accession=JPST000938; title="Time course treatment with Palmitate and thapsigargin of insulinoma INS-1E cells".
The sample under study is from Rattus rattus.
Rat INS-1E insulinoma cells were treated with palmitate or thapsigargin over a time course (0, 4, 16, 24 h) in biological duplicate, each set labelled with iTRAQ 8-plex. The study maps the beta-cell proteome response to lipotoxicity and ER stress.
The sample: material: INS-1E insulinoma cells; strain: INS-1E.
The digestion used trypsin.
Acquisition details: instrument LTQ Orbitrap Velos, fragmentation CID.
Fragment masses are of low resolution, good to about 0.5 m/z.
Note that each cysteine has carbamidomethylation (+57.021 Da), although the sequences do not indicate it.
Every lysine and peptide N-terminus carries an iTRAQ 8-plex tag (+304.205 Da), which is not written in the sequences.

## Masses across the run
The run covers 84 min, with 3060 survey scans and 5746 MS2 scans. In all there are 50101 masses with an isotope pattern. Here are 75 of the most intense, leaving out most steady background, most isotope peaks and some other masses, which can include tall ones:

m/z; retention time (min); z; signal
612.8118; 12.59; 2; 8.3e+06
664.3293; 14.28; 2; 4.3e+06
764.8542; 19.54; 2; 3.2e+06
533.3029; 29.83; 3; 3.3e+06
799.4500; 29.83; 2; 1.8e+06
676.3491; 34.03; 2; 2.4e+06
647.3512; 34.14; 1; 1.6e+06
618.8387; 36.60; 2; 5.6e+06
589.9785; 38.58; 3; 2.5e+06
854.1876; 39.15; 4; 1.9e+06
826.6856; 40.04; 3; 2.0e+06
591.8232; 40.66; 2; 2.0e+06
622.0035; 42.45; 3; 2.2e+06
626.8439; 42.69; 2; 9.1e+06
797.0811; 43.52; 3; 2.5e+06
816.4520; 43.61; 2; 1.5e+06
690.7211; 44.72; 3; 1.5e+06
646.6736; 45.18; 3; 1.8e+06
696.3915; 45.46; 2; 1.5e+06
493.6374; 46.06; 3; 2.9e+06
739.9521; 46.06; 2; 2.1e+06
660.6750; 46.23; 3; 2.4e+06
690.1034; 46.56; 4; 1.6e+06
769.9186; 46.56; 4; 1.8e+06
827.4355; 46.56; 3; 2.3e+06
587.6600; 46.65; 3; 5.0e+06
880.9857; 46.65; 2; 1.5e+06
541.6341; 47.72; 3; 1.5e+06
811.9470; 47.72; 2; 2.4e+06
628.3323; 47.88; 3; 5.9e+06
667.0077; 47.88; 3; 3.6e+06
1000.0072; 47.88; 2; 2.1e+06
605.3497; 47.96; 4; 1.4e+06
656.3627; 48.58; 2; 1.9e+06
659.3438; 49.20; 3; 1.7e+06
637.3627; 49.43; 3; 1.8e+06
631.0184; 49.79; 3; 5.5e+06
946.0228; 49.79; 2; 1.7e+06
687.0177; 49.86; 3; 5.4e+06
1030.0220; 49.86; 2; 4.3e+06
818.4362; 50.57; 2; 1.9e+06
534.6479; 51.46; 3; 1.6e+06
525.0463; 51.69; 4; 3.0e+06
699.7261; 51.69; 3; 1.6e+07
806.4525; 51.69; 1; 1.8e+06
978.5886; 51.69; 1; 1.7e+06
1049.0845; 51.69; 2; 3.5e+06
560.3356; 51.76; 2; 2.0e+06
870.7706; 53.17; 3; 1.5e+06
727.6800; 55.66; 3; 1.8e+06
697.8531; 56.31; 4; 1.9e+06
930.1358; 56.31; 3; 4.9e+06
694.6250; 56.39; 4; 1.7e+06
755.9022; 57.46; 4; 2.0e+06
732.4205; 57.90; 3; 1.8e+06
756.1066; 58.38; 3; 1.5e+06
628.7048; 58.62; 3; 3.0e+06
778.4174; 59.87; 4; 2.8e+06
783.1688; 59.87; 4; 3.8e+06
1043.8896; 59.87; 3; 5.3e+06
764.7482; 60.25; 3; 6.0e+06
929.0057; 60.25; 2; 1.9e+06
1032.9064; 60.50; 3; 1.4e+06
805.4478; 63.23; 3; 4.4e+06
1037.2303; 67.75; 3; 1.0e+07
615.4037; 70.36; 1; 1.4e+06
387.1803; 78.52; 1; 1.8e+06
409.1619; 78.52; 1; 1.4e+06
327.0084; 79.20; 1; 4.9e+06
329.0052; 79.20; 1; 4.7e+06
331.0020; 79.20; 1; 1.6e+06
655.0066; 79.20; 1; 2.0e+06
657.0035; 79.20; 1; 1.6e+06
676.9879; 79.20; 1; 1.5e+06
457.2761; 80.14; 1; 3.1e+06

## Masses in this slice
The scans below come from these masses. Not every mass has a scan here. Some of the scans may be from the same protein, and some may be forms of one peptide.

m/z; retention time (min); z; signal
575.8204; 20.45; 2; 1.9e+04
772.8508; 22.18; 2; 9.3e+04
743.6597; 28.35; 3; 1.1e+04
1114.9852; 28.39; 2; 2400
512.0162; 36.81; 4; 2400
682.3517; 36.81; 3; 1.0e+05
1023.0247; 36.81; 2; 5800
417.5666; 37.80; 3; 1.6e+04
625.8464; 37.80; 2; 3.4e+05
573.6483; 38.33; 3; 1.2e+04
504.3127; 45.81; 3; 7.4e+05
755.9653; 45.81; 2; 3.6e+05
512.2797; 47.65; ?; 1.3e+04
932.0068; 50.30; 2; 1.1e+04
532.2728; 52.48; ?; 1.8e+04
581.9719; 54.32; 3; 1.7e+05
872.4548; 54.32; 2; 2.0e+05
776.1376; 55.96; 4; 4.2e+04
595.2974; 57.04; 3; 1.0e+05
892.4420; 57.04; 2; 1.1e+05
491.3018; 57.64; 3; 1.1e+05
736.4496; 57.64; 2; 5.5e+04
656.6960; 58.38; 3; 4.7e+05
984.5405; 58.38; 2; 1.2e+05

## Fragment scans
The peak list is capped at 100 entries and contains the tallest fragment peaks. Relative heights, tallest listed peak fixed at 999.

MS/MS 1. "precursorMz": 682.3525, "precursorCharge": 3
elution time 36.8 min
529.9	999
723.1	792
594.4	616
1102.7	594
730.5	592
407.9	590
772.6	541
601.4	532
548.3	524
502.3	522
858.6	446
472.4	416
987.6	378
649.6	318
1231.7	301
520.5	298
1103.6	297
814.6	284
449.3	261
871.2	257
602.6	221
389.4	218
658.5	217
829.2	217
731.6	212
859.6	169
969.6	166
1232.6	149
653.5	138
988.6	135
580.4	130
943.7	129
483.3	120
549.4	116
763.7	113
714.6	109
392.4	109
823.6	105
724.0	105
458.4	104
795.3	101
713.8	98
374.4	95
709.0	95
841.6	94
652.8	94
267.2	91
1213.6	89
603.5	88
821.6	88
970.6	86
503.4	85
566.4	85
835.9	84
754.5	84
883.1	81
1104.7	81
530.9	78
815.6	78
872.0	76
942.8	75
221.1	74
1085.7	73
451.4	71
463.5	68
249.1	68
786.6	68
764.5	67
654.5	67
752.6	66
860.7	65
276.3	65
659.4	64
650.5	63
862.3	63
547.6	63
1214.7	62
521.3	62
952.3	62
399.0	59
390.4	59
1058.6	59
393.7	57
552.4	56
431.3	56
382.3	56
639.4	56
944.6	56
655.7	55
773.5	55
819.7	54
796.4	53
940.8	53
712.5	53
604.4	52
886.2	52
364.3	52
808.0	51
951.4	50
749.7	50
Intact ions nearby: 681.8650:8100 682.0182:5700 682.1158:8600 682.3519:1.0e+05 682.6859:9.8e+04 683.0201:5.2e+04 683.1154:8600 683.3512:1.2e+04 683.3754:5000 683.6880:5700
Peak annotations:
276.3: y2
389.4: y3
502.3: y4
601.4: y5
730.5: y6
858.6: y7
987.6: y8
1102.7: y9
1231.7: y10
392.4: b1
449.3: b2
548.3: b3
814.6: b5
407.9: b5²⁺
943.7: b6
472.4: b6²⁺
1058.6: b7
529.9: b7²⁺
594.4: b8²⁺
658.5: b9²⁺
723.1: b10²⁺
772.6: b11²⁺
829.2: b12²⁺
712.5: y6-H2O
969.6: y8-H2O
1213.6: y10-H2O
431.3: b2-H2O
649.6: b9-H2O²⁺
364.3: a1
520.5: a3
390.4: y3 isotope
503.4: y4 isotope
549.4: b3 isotope
602.6: y5 isotope
731.6: y6 isotope
815.6: b5 isotope
859.6: y7 isotope
944.6: b6 isotope
970.6: y8-H2O isotope
988.6: y8 isotope
1103.6: y9 isotope
1232.6: y10 isotope
Leading candidate: SGVEHEDEQEVILTR, firm, 99%
Source protein: CWF19 like cell cycle control factor 2 (Cwf19l2, A0ABK0M071, Rattus norvegicus)

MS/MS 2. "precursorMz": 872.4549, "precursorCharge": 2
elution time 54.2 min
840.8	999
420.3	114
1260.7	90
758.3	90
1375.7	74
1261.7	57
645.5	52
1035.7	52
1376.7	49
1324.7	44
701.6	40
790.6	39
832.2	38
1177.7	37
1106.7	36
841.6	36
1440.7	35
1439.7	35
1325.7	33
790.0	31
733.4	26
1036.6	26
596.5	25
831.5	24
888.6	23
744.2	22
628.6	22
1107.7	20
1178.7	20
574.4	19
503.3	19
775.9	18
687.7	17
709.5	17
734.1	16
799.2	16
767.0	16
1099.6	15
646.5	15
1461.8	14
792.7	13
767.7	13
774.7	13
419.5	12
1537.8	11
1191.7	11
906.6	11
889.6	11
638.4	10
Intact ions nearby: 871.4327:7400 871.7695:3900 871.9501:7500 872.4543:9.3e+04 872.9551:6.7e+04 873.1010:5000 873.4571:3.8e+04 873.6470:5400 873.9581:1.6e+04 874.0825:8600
Peak annotations:
645.5: y5
888.6: y7
1035.7: y8
1106.7: y9
1177.7: y10
420.3: b1
638.4: b3
709.5: b4
1099.6: b7
733.4: b10²⁺
790.0: b11²⁺
646.5: y5 isotope
889.6: y7 isotope
1036.6: y8 isotope
1107.7: y9 isotope
1178.7: y10 isotope
Leading candidate: DM[Oxidation]AAFNERPIIF, good, 90%
Source protein: NADP-dependent malic enzyme (Me1, P13697, Rattus norvegicus)

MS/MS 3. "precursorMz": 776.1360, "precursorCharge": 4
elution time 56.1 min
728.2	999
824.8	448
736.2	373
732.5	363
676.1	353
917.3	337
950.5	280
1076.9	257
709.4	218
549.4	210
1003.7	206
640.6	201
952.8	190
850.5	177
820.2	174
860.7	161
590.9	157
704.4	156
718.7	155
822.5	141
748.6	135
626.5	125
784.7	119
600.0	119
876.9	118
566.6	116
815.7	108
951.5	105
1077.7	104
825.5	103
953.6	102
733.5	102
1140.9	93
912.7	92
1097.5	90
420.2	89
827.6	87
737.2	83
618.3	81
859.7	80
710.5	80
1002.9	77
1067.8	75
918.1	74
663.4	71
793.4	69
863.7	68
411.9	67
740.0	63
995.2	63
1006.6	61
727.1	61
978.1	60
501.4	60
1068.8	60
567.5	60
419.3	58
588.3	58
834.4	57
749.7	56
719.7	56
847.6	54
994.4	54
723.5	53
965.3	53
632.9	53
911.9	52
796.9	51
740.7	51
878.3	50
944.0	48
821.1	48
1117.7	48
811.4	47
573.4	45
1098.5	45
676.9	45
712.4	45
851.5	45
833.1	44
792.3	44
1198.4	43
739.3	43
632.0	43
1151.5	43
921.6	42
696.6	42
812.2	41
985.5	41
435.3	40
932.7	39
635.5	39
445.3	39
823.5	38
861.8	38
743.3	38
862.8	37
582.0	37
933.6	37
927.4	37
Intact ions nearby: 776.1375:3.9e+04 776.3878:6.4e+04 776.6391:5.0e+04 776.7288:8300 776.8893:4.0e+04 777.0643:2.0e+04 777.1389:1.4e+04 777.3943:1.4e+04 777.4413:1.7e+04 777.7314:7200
Peak annotations:
501.4: y5
847.6: y9
1003.7: y10
640.6: y12²⁺
676.1: y13²⁺
824.8: y16²⁺
917.3: y18²⁺
952.8: y19²⁺
1076.9: y21²⁺
1140.9: y22²⁺
420.2: b1
549.4: b2
709.4: b3
822.5: b4
950.5: b5
1097.5: b6
728.2: b10²⁺
784.7: b11²⁺
815.7: y16-H2O²⁺
732.5: y8 or y14²⁺
710.5: b3 isotope
823.5: b4 isotope
951.5: b5 isotope
1098.5: b6 isotope
Leading candidate: DECLQFTANALALAM[Oxidation]ERDGSSGGVIR, firm, 99%
Source protein: Proteasome subunit beta type-6 (Psmb6, P28073, Rattus norvegicus)

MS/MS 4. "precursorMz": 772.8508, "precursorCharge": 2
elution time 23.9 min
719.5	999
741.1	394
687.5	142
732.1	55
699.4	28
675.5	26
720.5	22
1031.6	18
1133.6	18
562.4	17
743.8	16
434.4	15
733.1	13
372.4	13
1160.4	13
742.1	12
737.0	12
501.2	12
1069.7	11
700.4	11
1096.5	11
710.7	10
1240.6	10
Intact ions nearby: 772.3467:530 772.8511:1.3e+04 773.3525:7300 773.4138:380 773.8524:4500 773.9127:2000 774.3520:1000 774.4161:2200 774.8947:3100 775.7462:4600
Peak annotations: no assignments
Leading candidate: not identified

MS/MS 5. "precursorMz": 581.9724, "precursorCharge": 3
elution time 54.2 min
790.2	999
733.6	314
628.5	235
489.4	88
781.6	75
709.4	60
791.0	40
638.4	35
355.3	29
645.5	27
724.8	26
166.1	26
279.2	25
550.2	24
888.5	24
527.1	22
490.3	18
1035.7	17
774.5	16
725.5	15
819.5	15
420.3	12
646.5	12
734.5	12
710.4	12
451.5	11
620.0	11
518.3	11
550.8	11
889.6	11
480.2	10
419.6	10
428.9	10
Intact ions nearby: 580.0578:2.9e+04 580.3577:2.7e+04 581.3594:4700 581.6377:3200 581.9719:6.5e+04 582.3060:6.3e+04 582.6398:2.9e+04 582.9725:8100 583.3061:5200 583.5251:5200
Same neutral mass as scan 2, in a different charge state and at about the same time. Recurring here: that scan's b1, b3, b4, b10²⁺, b11²⁺, y5, y7 and y8.
Peak annotations:
166.1: y1
279.2: y2
489.4: y4
645.5: y5
774.5: y6
888.5: y7
1035.7: y8
420.3: b1
638.4: b3
709.4: b4
355.3: b4²⁺
733.6: b10²⁺
790.2: b11²⁺
628.5: b8²⁺ or y5-NH3
490.3: y4 isotope
646.5: y5 isotope
710.4: b4 isotope
889.6: y7 isotope
Leading candidate: DM[Oxidation]AAFNERPIIF, firm, 99%
Source protein: NADP-dependent malic enzyme (Me1, P13697, Rattus norvegicus)

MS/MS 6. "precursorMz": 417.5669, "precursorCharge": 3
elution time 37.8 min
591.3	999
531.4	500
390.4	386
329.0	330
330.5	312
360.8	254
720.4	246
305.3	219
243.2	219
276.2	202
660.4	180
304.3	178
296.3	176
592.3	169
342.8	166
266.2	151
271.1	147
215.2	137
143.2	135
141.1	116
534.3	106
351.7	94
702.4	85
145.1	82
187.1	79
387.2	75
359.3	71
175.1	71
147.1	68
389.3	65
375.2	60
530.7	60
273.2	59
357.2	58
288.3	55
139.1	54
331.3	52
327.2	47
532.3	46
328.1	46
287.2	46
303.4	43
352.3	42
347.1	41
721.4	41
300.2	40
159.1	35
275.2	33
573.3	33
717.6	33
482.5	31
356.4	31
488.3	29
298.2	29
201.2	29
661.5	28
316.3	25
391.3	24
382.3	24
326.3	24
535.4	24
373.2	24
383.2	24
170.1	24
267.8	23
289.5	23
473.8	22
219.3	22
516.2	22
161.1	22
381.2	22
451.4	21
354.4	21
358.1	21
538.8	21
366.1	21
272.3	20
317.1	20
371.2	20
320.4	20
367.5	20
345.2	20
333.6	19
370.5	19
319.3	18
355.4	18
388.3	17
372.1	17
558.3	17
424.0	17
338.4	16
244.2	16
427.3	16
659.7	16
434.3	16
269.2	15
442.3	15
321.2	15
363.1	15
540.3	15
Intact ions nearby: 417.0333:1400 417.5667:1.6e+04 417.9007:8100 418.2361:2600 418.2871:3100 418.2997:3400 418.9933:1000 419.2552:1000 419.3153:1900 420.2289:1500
Peak annotations:
175.1: y1
276.2: y2
534.3: y4
591.3: y5
296.3: y5²⁺
720.4: y6
360.8: y6²⁺
531.4: b2
266.2: b2²⁺
660.4: b3
717.6: b4
387.2: y3-H2O
702.4: y6-H2O
351.7: y6-H2O²⁺
390.4: a1
388.3: y3-H2O isotope
532.3: b2 isotope
535.4: y4 isotope
592.3: y5 isotope
661.5: b3 isotope
721.4: y6 isotope
Leading candidate: LLEGEETR, firm, 98%
Source protein: Alpha-internexin (Ina, P23565, Rattus norvegicus) (or a close relative)

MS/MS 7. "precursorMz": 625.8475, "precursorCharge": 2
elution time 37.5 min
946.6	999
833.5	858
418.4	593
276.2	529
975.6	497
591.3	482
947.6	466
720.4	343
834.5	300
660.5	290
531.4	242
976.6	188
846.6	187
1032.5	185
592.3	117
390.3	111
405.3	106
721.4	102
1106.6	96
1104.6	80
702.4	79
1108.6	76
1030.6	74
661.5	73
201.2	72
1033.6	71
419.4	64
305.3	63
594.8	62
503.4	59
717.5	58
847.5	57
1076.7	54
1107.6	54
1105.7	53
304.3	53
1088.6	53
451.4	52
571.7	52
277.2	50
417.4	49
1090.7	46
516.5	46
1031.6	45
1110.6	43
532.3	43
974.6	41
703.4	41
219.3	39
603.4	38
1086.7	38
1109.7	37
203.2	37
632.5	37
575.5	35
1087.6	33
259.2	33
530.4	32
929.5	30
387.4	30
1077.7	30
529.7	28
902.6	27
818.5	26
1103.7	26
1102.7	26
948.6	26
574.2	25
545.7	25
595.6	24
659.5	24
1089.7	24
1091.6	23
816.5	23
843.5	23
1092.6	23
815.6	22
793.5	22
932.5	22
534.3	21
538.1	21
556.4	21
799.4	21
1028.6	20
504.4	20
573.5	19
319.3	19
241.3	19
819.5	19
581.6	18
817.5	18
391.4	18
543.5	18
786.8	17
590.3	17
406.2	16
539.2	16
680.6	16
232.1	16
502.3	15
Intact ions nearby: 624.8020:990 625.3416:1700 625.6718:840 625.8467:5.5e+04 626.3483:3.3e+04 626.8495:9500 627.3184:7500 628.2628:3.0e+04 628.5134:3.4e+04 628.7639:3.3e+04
The same neutral mass as scan 6, in a different charge state and at about the same time. Recurring here: scan 6's b2, b3, b4, y2, y4, y5 and y6.
Peak annotations:
276.2: y2
405.3: y3
534.3: y4
591.3: y5
720.4: y6
833.5: y7
418.4: b1
531.4: b2
660.5: b3
717.5: b4
846.6: b5
975.6: b6
1076.7: b7
387.4: y3-H2O
702.4: y6-H2O
390.3: a1
503.4: a2
632.5: a3
818.5: a5
406.2: y3 isotope
419.4: b1 isotope
532.3: b2 isotope
592.3: y5 isotope
661.5: b3 isotope
721.4: y6 isotope
834.5: y7 isotope
847.5: b5 isotope
976.6: b6 isotope
1077.7: b7 isotope
Leading candidate: LLEGEETR, firm, 99%
Source protein: Alpha-internexin (Ina, P23565, Rattus norvegicus) (or a close relative)

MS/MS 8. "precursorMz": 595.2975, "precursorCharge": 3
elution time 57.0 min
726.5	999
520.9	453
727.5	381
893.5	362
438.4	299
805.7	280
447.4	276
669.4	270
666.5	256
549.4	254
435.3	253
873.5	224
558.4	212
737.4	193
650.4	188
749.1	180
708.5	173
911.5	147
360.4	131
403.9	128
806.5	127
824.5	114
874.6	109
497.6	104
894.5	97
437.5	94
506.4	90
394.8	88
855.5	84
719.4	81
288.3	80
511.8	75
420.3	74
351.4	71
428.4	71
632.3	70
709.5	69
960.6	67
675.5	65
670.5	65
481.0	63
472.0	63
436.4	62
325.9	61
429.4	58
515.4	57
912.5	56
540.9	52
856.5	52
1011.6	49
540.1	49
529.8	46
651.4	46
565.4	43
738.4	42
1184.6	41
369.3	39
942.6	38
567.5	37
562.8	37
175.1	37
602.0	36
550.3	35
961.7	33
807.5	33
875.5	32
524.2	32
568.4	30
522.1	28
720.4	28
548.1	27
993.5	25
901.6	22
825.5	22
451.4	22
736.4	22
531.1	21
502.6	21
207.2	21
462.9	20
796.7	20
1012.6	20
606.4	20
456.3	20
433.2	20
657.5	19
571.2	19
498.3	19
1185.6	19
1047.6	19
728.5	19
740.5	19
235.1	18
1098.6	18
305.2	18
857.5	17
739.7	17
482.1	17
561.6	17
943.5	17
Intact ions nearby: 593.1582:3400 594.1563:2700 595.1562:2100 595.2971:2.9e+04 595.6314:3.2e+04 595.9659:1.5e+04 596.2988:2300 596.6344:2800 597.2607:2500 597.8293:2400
Peak annotations:
175.1: y1
288.3: y2
435.3: y3
669.4: y5
726.5: y6
873.5: y7
437.5: y7²⁺
960.6: y8
481.0: y8²⁺
1047.6: y9
420.3: b1
549.4: b2
650.4: b3
737.4: b4
824.5: b5
911.5: b6
529.8: b7²⁺
558.4: b8²⁺
749.1: b11²⁺
805.7: b12²⁺
565.4: y4-NH3
708.5: y6-H2O
855.5: y7-H2O
942.6: y8-H2O
632.3: b3-H2O
719.4: b4-H2O
893.5: b6-H2O
447.4: b6-H2O²⁺
520.9: b7-H2O²⁺
1184.6: b9-H2O
666.5: b10-H2O²⁺
436.4: y3 isotope
550.3: b2 isotope
670.5: y5 isotope
709.5: y6-H2O isotope
720.4: b4-H2O isotope
727.5: y6 isotope
738.4: b4 isotope
825.5: b5 isotope
874.6: y7 isotope
894.5: b6-H2O isotope
912.5: b6 isotope
943.5: y8-H2O isotope
961.7: y8 isotope
1185.6: b9-H2O isotope
Leading candidate: DETSSSFGSFFLR, firm, 99%
Source protein: Leucine-rich PPR motif-containing protein, mitochondrial (Lrpprc, Q5SGE0, Rattus norvegicus)

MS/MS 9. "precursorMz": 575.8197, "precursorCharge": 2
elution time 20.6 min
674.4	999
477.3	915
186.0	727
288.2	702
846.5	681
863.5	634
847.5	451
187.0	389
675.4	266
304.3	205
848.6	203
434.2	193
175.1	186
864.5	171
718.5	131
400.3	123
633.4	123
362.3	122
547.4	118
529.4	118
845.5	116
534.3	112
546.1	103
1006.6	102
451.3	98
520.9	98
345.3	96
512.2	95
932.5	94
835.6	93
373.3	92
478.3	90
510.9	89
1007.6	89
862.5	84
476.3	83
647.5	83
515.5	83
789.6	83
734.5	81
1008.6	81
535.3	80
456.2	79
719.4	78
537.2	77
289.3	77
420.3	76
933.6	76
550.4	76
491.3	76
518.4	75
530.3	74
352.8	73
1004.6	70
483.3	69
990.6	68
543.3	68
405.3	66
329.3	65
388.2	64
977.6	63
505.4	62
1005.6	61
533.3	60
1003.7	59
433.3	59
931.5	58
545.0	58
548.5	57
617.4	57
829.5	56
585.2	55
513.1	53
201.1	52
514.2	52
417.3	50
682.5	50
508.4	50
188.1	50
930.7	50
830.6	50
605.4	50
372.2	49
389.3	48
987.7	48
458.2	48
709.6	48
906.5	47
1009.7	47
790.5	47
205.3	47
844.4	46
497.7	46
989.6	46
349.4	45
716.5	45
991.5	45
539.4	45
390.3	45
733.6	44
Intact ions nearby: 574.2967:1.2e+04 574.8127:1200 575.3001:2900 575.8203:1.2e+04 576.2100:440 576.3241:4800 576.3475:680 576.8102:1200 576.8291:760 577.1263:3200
Peak annotations:
175.1: y1
288.2: y2
417.3: y3
518.4: y4
617.4: y5
674.4: y6
789.6: y7
362.3: b1
477.3: b2
534.3: b3
633.4: b4
734.5: b5
863.5: b6
400.3: y3-NH3
716.5: b5-H2O
845.5: b6-H2O
605.4: a4
478.3: b2 isotope
675.4: y6 isotope
790.5: y7 isotope
864.5: b6 isotope
Leading candidate: GDGVTEIR, firm, 99%
Source protein: Trafficking protein particle complex subunit 3 (Trappc3, Q5U1Z2, Rattus norvegicus)

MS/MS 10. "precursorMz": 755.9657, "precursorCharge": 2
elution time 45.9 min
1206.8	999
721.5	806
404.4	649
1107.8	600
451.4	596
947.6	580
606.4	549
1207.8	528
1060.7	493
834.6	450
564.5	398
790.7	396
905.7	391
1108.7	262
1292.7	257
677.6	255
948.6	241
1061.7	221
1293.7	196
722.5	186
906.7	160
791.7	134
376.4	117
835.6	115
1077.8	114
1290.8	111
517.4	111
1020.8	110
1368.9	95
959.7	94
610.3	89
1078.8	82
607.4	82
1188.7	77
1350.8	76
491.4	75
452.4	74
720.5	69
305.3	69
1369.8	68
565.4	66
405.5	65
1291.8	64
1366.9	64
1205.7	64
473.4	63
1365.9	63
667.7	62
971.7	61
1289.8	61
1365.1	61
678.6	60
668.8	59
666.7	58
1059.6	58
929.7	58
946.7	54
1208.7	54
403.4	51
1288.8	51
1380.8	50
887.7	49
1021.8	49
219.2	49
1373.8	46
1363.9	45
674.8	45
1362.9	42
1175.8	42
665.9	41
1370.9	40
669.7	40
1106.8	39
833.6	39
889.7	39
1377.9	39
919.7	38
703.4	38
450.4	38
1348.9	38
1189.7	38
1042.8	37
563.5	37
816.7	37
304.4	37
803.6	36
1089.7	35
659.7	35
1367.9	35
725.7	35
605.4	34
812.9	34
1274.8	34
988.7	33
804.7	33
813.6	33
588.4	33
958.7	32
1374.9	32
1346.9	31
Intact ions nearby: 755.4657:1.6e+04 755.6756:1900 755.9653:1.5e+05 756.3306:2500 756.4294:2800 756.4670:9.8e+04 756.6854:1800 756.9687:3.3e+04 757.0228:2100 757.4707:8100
Peak annotations:
451.4: y1
564.5: y2
677.6: y3
790.7: y4
905.7: y5
1020.8: y6
1107.8: y7
404.4: b1
491.4: b2
606.4: b3
721.5: b4
834.6: b5
947.6: b6
1060.7: b7
887.7: y5-H2O
1089.7: y7-H2O
473.4: b2-H2O
588.4: b3-H2O
703.4: b4-H2O
929.7: b6-H2O
376.4: a1
405.5: b1 isotope
452.4: y1 isotope
565.4: y2 isotope
607.4: b3 isotope
678.6: y3 isotope
722.5: b4 isotope
791.7: y4 isotope
835.6: b5 isotope
906.7: y5 isotope
948.6: b6 isotope
1021.8: y6 isotope
1061.7: b7 isotope
1108.7: y7 isotope
Leading candidate: VSDDIIIK, firm, 99%
Source protein: Plastin 1 (Pls1, A0A0G2QC04, Rattus norvegicus)

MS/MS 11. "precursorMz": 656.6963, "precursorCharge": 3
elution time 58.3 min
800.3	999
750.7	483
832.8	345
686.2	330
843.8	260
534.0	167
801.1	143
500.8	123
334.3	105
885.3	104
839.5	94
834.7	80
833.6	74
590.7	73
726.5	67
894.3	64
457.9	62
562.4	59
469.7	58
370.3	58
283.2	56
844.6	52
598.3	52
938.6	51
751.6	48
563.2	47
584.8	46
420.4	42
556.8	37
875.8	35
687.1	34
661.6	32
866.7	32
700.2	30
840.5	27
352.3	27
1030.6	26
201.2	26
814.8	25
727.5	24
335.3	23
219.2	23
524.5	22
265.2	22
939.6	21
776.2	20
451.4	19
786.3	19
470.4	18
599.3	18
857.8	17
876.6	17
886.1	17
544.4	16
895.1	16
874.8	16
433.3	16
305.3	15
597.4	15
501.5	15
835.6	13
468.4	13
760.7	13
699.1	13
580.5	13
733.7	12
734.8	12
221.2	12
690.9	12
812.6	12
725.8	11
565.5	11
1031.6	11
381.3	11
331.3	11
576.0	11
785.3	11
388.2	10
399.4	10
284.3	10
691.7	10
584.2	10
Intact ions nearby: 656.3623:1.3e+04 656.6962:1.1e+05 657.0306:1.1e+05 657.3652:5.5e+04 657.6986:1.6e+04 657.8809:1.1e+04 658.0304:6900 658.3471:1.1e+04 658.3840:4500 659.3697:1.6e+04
Peak annotations:
283.2: y2
370.3: y3
598.3: y5
1030.6: y6
726.5: b3
839.5: b4
938.6: b5
686.2: b6²⁺
750.7: b7²⁺
800.3: b8²⁺
843.8: b9²⁺
894.3: b10²⁺
265.2: y2-H2O
352.3: y3-H2O
834.7: b9-H2O²⁺
885.3: b10-H2O²⁺
599.3: y5 isotope
727.5: b3 isotope
840.5: b4 isotope
939.6: b5 isotope
1031.6: y6 isotope
Leading candidate: YEEIVKEVSTY, firm, 99%
Source protein: Elongation factor 1-alpha 1 (Eef1a1, P62630, Rattus norvegicus)

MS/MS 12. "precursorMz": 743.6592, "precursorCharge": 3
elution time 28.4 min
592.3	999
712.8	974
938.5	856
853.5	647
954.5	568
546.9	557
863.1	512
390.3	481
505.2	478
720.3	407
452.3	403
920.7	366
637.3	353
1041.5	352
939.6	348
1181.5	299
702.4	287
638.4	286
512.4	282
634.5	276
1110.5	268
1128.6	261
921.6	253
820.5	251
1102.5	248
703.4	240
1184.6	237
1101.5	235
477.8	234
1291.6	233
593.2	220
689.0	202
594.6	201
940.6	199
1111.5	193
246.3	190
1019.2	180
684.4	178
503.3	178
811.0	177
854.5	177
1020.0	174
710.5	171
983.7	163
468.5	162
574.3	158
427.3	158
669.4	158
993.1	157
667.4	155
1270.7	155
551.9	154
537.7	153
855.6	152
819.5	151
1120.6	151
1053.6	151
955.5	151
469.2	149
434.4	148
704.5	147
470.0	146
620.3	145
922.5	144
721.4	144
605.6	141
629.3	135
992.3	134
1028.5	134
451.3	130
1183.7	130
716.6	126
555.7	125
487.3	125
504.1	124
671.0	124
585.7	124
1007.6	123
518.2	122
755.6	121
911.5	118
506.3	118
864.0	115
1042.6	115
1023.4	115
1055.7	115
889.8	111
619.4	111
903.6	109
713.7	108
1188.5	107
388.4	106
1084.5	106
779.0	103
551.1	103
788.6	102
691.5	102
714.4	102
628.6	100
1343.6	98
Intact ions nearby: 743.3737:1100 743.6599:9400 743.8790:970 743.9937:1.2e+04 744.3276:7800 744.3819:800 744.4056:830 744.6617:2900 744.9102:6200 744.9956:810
Peak annotations:
246.3: y2
390.3: y4
505.2: y5
592.3: y6
720.3: y7
938.5: y8
1101.5: y9
1188.5: y10
689.0: y12²⁺
452.3: b1
667.4: b3
853.5: b5
954.5: b6
1041.5: b7
1128.6: b8
1291.6: b9
755.6: b10²⁺
819.5: b11²⁺
863.1: b12²⁺
920.7: b13²⁺
487.3: y5-H2O
1110.5: b8-H2O
637.3: b9-H2O²⁺
506.3: y5 isotope
593.2: y6 isotope
721.4: y7 isotope
854.5: b5 isotope
939.6: y8 isotope
955.5: b6 isotope
1042.6: b7 isotope
1111.5: b8-H2O isotope
Leading candidate: M[Oxidation]TNGETSSYW[Dioxidation]QSDGSAR, good, 90%
Source protein: Zinc finger ZZ-type and EF-hand domain containing 1 (Zzef1, D3ZG78, Rattus norvegicus)

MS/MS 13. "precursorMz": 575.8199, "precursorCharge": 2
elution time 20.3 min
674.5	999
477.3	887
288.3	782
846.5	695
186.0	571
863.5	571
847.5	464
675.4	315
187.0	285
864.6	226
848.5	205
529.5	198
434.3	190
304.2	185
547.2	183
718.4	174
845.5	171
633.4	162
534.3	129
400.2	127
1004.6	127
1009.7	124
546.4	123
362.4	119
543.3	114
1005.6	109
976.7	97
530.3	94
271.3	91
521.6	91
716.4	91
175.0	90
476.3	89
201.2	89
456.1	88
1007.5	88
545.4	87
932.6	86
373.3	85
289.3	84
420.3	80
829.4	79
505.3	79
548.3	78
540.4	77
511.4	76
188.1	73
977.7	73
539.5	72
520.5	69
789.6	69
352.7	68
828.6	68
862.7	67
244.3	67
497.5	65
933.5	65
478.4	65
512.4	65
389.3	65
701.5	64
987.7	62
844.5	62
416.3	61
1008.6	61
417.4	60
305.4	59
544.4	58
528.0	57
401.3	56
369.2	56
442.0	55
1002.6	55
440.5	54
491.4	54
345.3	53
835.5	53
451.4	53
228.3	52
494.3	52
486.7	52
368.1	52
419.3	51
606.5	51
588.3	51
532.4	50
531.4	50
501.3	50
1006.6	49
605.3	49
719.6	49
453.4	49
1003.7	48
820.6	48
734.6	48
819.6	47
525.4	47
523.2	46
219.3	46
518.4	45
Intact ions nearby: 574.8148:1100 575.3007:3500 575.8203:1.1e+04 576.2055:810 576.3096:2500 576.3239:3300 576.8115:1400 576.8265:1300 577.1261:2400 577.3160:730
Same precursor as scan 9 and at about the same time. The peaks in common include that scan's b3, b4, b6, y1, y2, y4, y6 and y7.
Peak annotations:
175.0: y1
288.3: y2
518.4: y4
674.5: y6
789.6: y7
362.4: b1
477.3: b2
534.3: b3
633.4: b4
863.5: b6
271.3: y2-NH3
400.2: y3-NH3
716.4: b5-H2O
845.5: b6-H2O
835.5: a6
478.4: b2 isotope
675.4: y6 isotope
864.6: b6 isotope
Leading candidate: GDGVTEIR, firm, 99%
Source protein: Trafficking protein particle complex subunit 3 (Trappc3, Q5U1Z2, Rattus norvegicus)

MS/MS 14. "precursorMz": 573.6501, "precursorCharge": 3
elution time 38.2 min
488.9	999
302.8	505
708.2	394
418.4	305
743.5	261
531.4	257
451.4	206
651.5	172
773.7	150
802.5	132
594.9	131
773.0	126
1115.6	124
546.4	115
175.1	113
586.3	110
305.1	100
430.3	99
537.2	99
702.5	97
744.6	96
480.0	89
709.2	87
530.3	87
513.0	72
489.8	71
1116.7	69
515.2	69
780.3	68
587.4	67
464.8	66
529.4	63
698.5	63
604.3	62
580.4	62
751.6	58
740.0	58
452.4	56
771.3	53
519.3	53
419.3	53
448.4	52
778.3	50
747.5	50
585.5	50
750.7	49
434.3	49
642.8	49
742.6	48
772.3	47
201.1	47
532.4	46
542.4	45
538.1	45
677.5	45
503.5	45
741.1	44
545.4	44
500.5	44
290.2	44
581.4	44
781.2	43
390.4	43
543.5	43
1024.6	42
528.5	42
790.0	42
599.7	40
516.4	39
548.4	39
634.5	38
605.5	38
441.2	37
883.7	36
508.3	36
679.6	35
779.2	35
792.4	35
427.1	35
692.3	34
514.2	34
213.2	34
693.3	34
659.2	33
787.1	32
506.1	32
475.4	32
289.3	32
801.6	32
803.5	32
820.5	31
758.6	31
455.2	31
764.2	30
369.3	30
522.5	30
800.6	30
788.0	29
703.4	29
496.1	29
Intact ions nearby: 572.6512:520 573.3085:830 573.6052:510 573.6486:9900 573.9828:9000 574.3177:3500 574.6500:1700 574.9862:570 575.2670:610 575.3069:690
Peak annotations:
175.1: y1
290.2: y2
604.3: y5
302.8: y5²⁺
488.9: y9²⁺
546.4: y10²⁺
594.9: y11²⁺
651.5: y12²⁺
418.4: b1
531.4: b2
743.5: b4
1115.6: b8
773.0: b12²⁺
530.3: y4-NH3
537.2: y10-H2O²⁺
451.4: b6²⁺ or y8-H2O²⁺
419.3: b1 isotope
532.4: b2 isotope
744.6: b4 isotope
1116.7: b8 isotope
Leading candidate: ILPDGTVDGTRDR, good, 90%
Source protein: Fibroblast growth factor 1 (Fgf1, P61149, Rattus norvegicus)

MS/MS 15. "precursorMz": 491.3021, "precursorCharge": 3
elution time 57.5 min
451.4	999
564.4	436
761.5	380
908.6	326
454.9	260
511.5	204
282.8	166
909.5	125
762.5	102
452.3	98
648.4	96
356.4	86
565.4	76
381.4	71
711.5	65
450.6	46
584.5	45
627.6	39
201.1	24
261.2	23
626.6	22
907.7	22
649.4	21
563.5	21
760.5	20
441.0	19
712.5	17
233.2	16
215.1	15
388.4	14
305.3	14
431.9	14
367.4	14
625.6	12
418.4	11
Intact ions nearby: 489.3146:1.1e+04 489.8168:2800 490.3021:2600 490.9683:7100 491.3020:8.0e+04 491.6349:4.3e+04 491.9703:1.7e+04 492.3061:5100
Peak annotations:
451.4: y1
564.4: y2
282.8: y2²⁺
711.5: y3
356.4: y3²⁺
418.4: b1
648.4: b3
761.5: b4
381.4: b4²⁺
908.6: b5
454.9: b5²⁺
511.5: b6²⁺
452.3: y1 isotope
565.4: y2 isotope
649.4: b3 isotope
712.5: y3 isotope
762.5: b4 isotope
909.5: b5 isotope
Leading candidate: LDDLFLK, firm, 98%
Source protein: Leucine-rich PPR motif-containing protein, mitochondrial (Lrpprc, Q5SGE0, Rattus norvegicus)

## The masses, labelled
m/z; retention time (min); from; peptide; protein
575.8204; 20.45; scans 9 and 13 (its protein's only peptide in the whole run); GDGVTEIR; Trappc3 (rests on one peptide)
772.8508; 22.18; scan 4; unknown; -
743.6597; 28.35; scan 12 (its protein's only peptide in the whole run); M[Oxidation]TNGETSSYW[Dioxidation]QSDGSAR; Zzef1 (rests on one peptide)
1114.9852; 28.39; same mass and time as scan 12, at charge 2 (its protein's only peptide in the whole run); M[Oxidation]TNGETSSYW[Dioxidation]QSDGSAR; Zzef1 (rests on one peptide)
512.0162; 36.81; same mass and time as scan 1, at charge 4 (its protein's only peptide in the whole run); SGVEHEDEQEVILTR; Cwf19l2 (rests on one peptide)
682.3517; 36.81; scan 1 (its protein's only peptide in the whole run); SGVEHEDEQEVILTR; Cwf19l2 (rests on one peptide)
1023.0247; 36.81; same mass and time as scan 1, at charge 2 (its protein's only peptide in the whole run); SGVEHEDEQEVILTR; Cwf19l2 (rests on one peptide)
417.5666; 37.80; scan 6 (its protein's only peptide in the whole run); LLEGEETR; Ina (or a close relative) (rests on one peptide)
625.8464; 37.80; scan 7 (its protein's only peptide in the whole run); LLEGEETR; Ina (or a close relative) (rests on one peptide)
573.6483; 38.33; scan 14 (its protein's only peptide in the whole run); ILPDGTVDGTRDR; Fgf1 (rests on one peptide)
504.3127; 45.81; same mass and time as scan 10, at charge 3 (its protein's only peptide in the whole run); VSDDIIIK; Pls1 (rests on one peptide)
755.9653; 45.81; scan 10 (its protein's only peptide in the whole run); VSDDIIIK; Pls1 (rests on one peptide)
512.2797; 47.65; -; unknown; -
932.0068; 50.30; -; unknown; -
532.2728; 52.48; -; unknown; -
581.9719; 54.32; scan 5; DM[Oxidation]AAFNERPIIF; Me1
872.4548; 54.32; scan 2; DM[Oxidation]AAFNERPIIF; Me1
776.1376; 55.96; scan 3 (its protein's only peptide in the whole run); DECLQFTANALALAM[Oxidation]ERDGSSGGVIR; Psmb6 (rests on one peptide)
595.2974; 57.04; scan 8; DETSSSFGSFFLR; Lrpprc
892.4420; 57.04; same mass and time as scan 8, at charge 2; DETSSSFGSFFLR; Lrpprc
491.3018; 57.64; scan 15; LDDLFLK; Lrpprc
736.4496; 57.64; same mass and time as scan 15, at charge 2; LDDLFLK; Lrpprc
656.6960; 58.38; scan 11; YEEIVKEVSTY; Eef1a1
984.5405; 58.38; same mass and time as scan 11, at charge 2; YEEIVKEVSTY; Eef1a1

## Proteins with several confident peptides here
- Scans 8 and 15: 2 peptides of Leucine-rich PPR motif-containing protein, mitochondrial (Lrpprc, Q5SGE0, Rattus norvegicus). These scans cover residues 365-377 and 1349-1355 of its 1392 residues.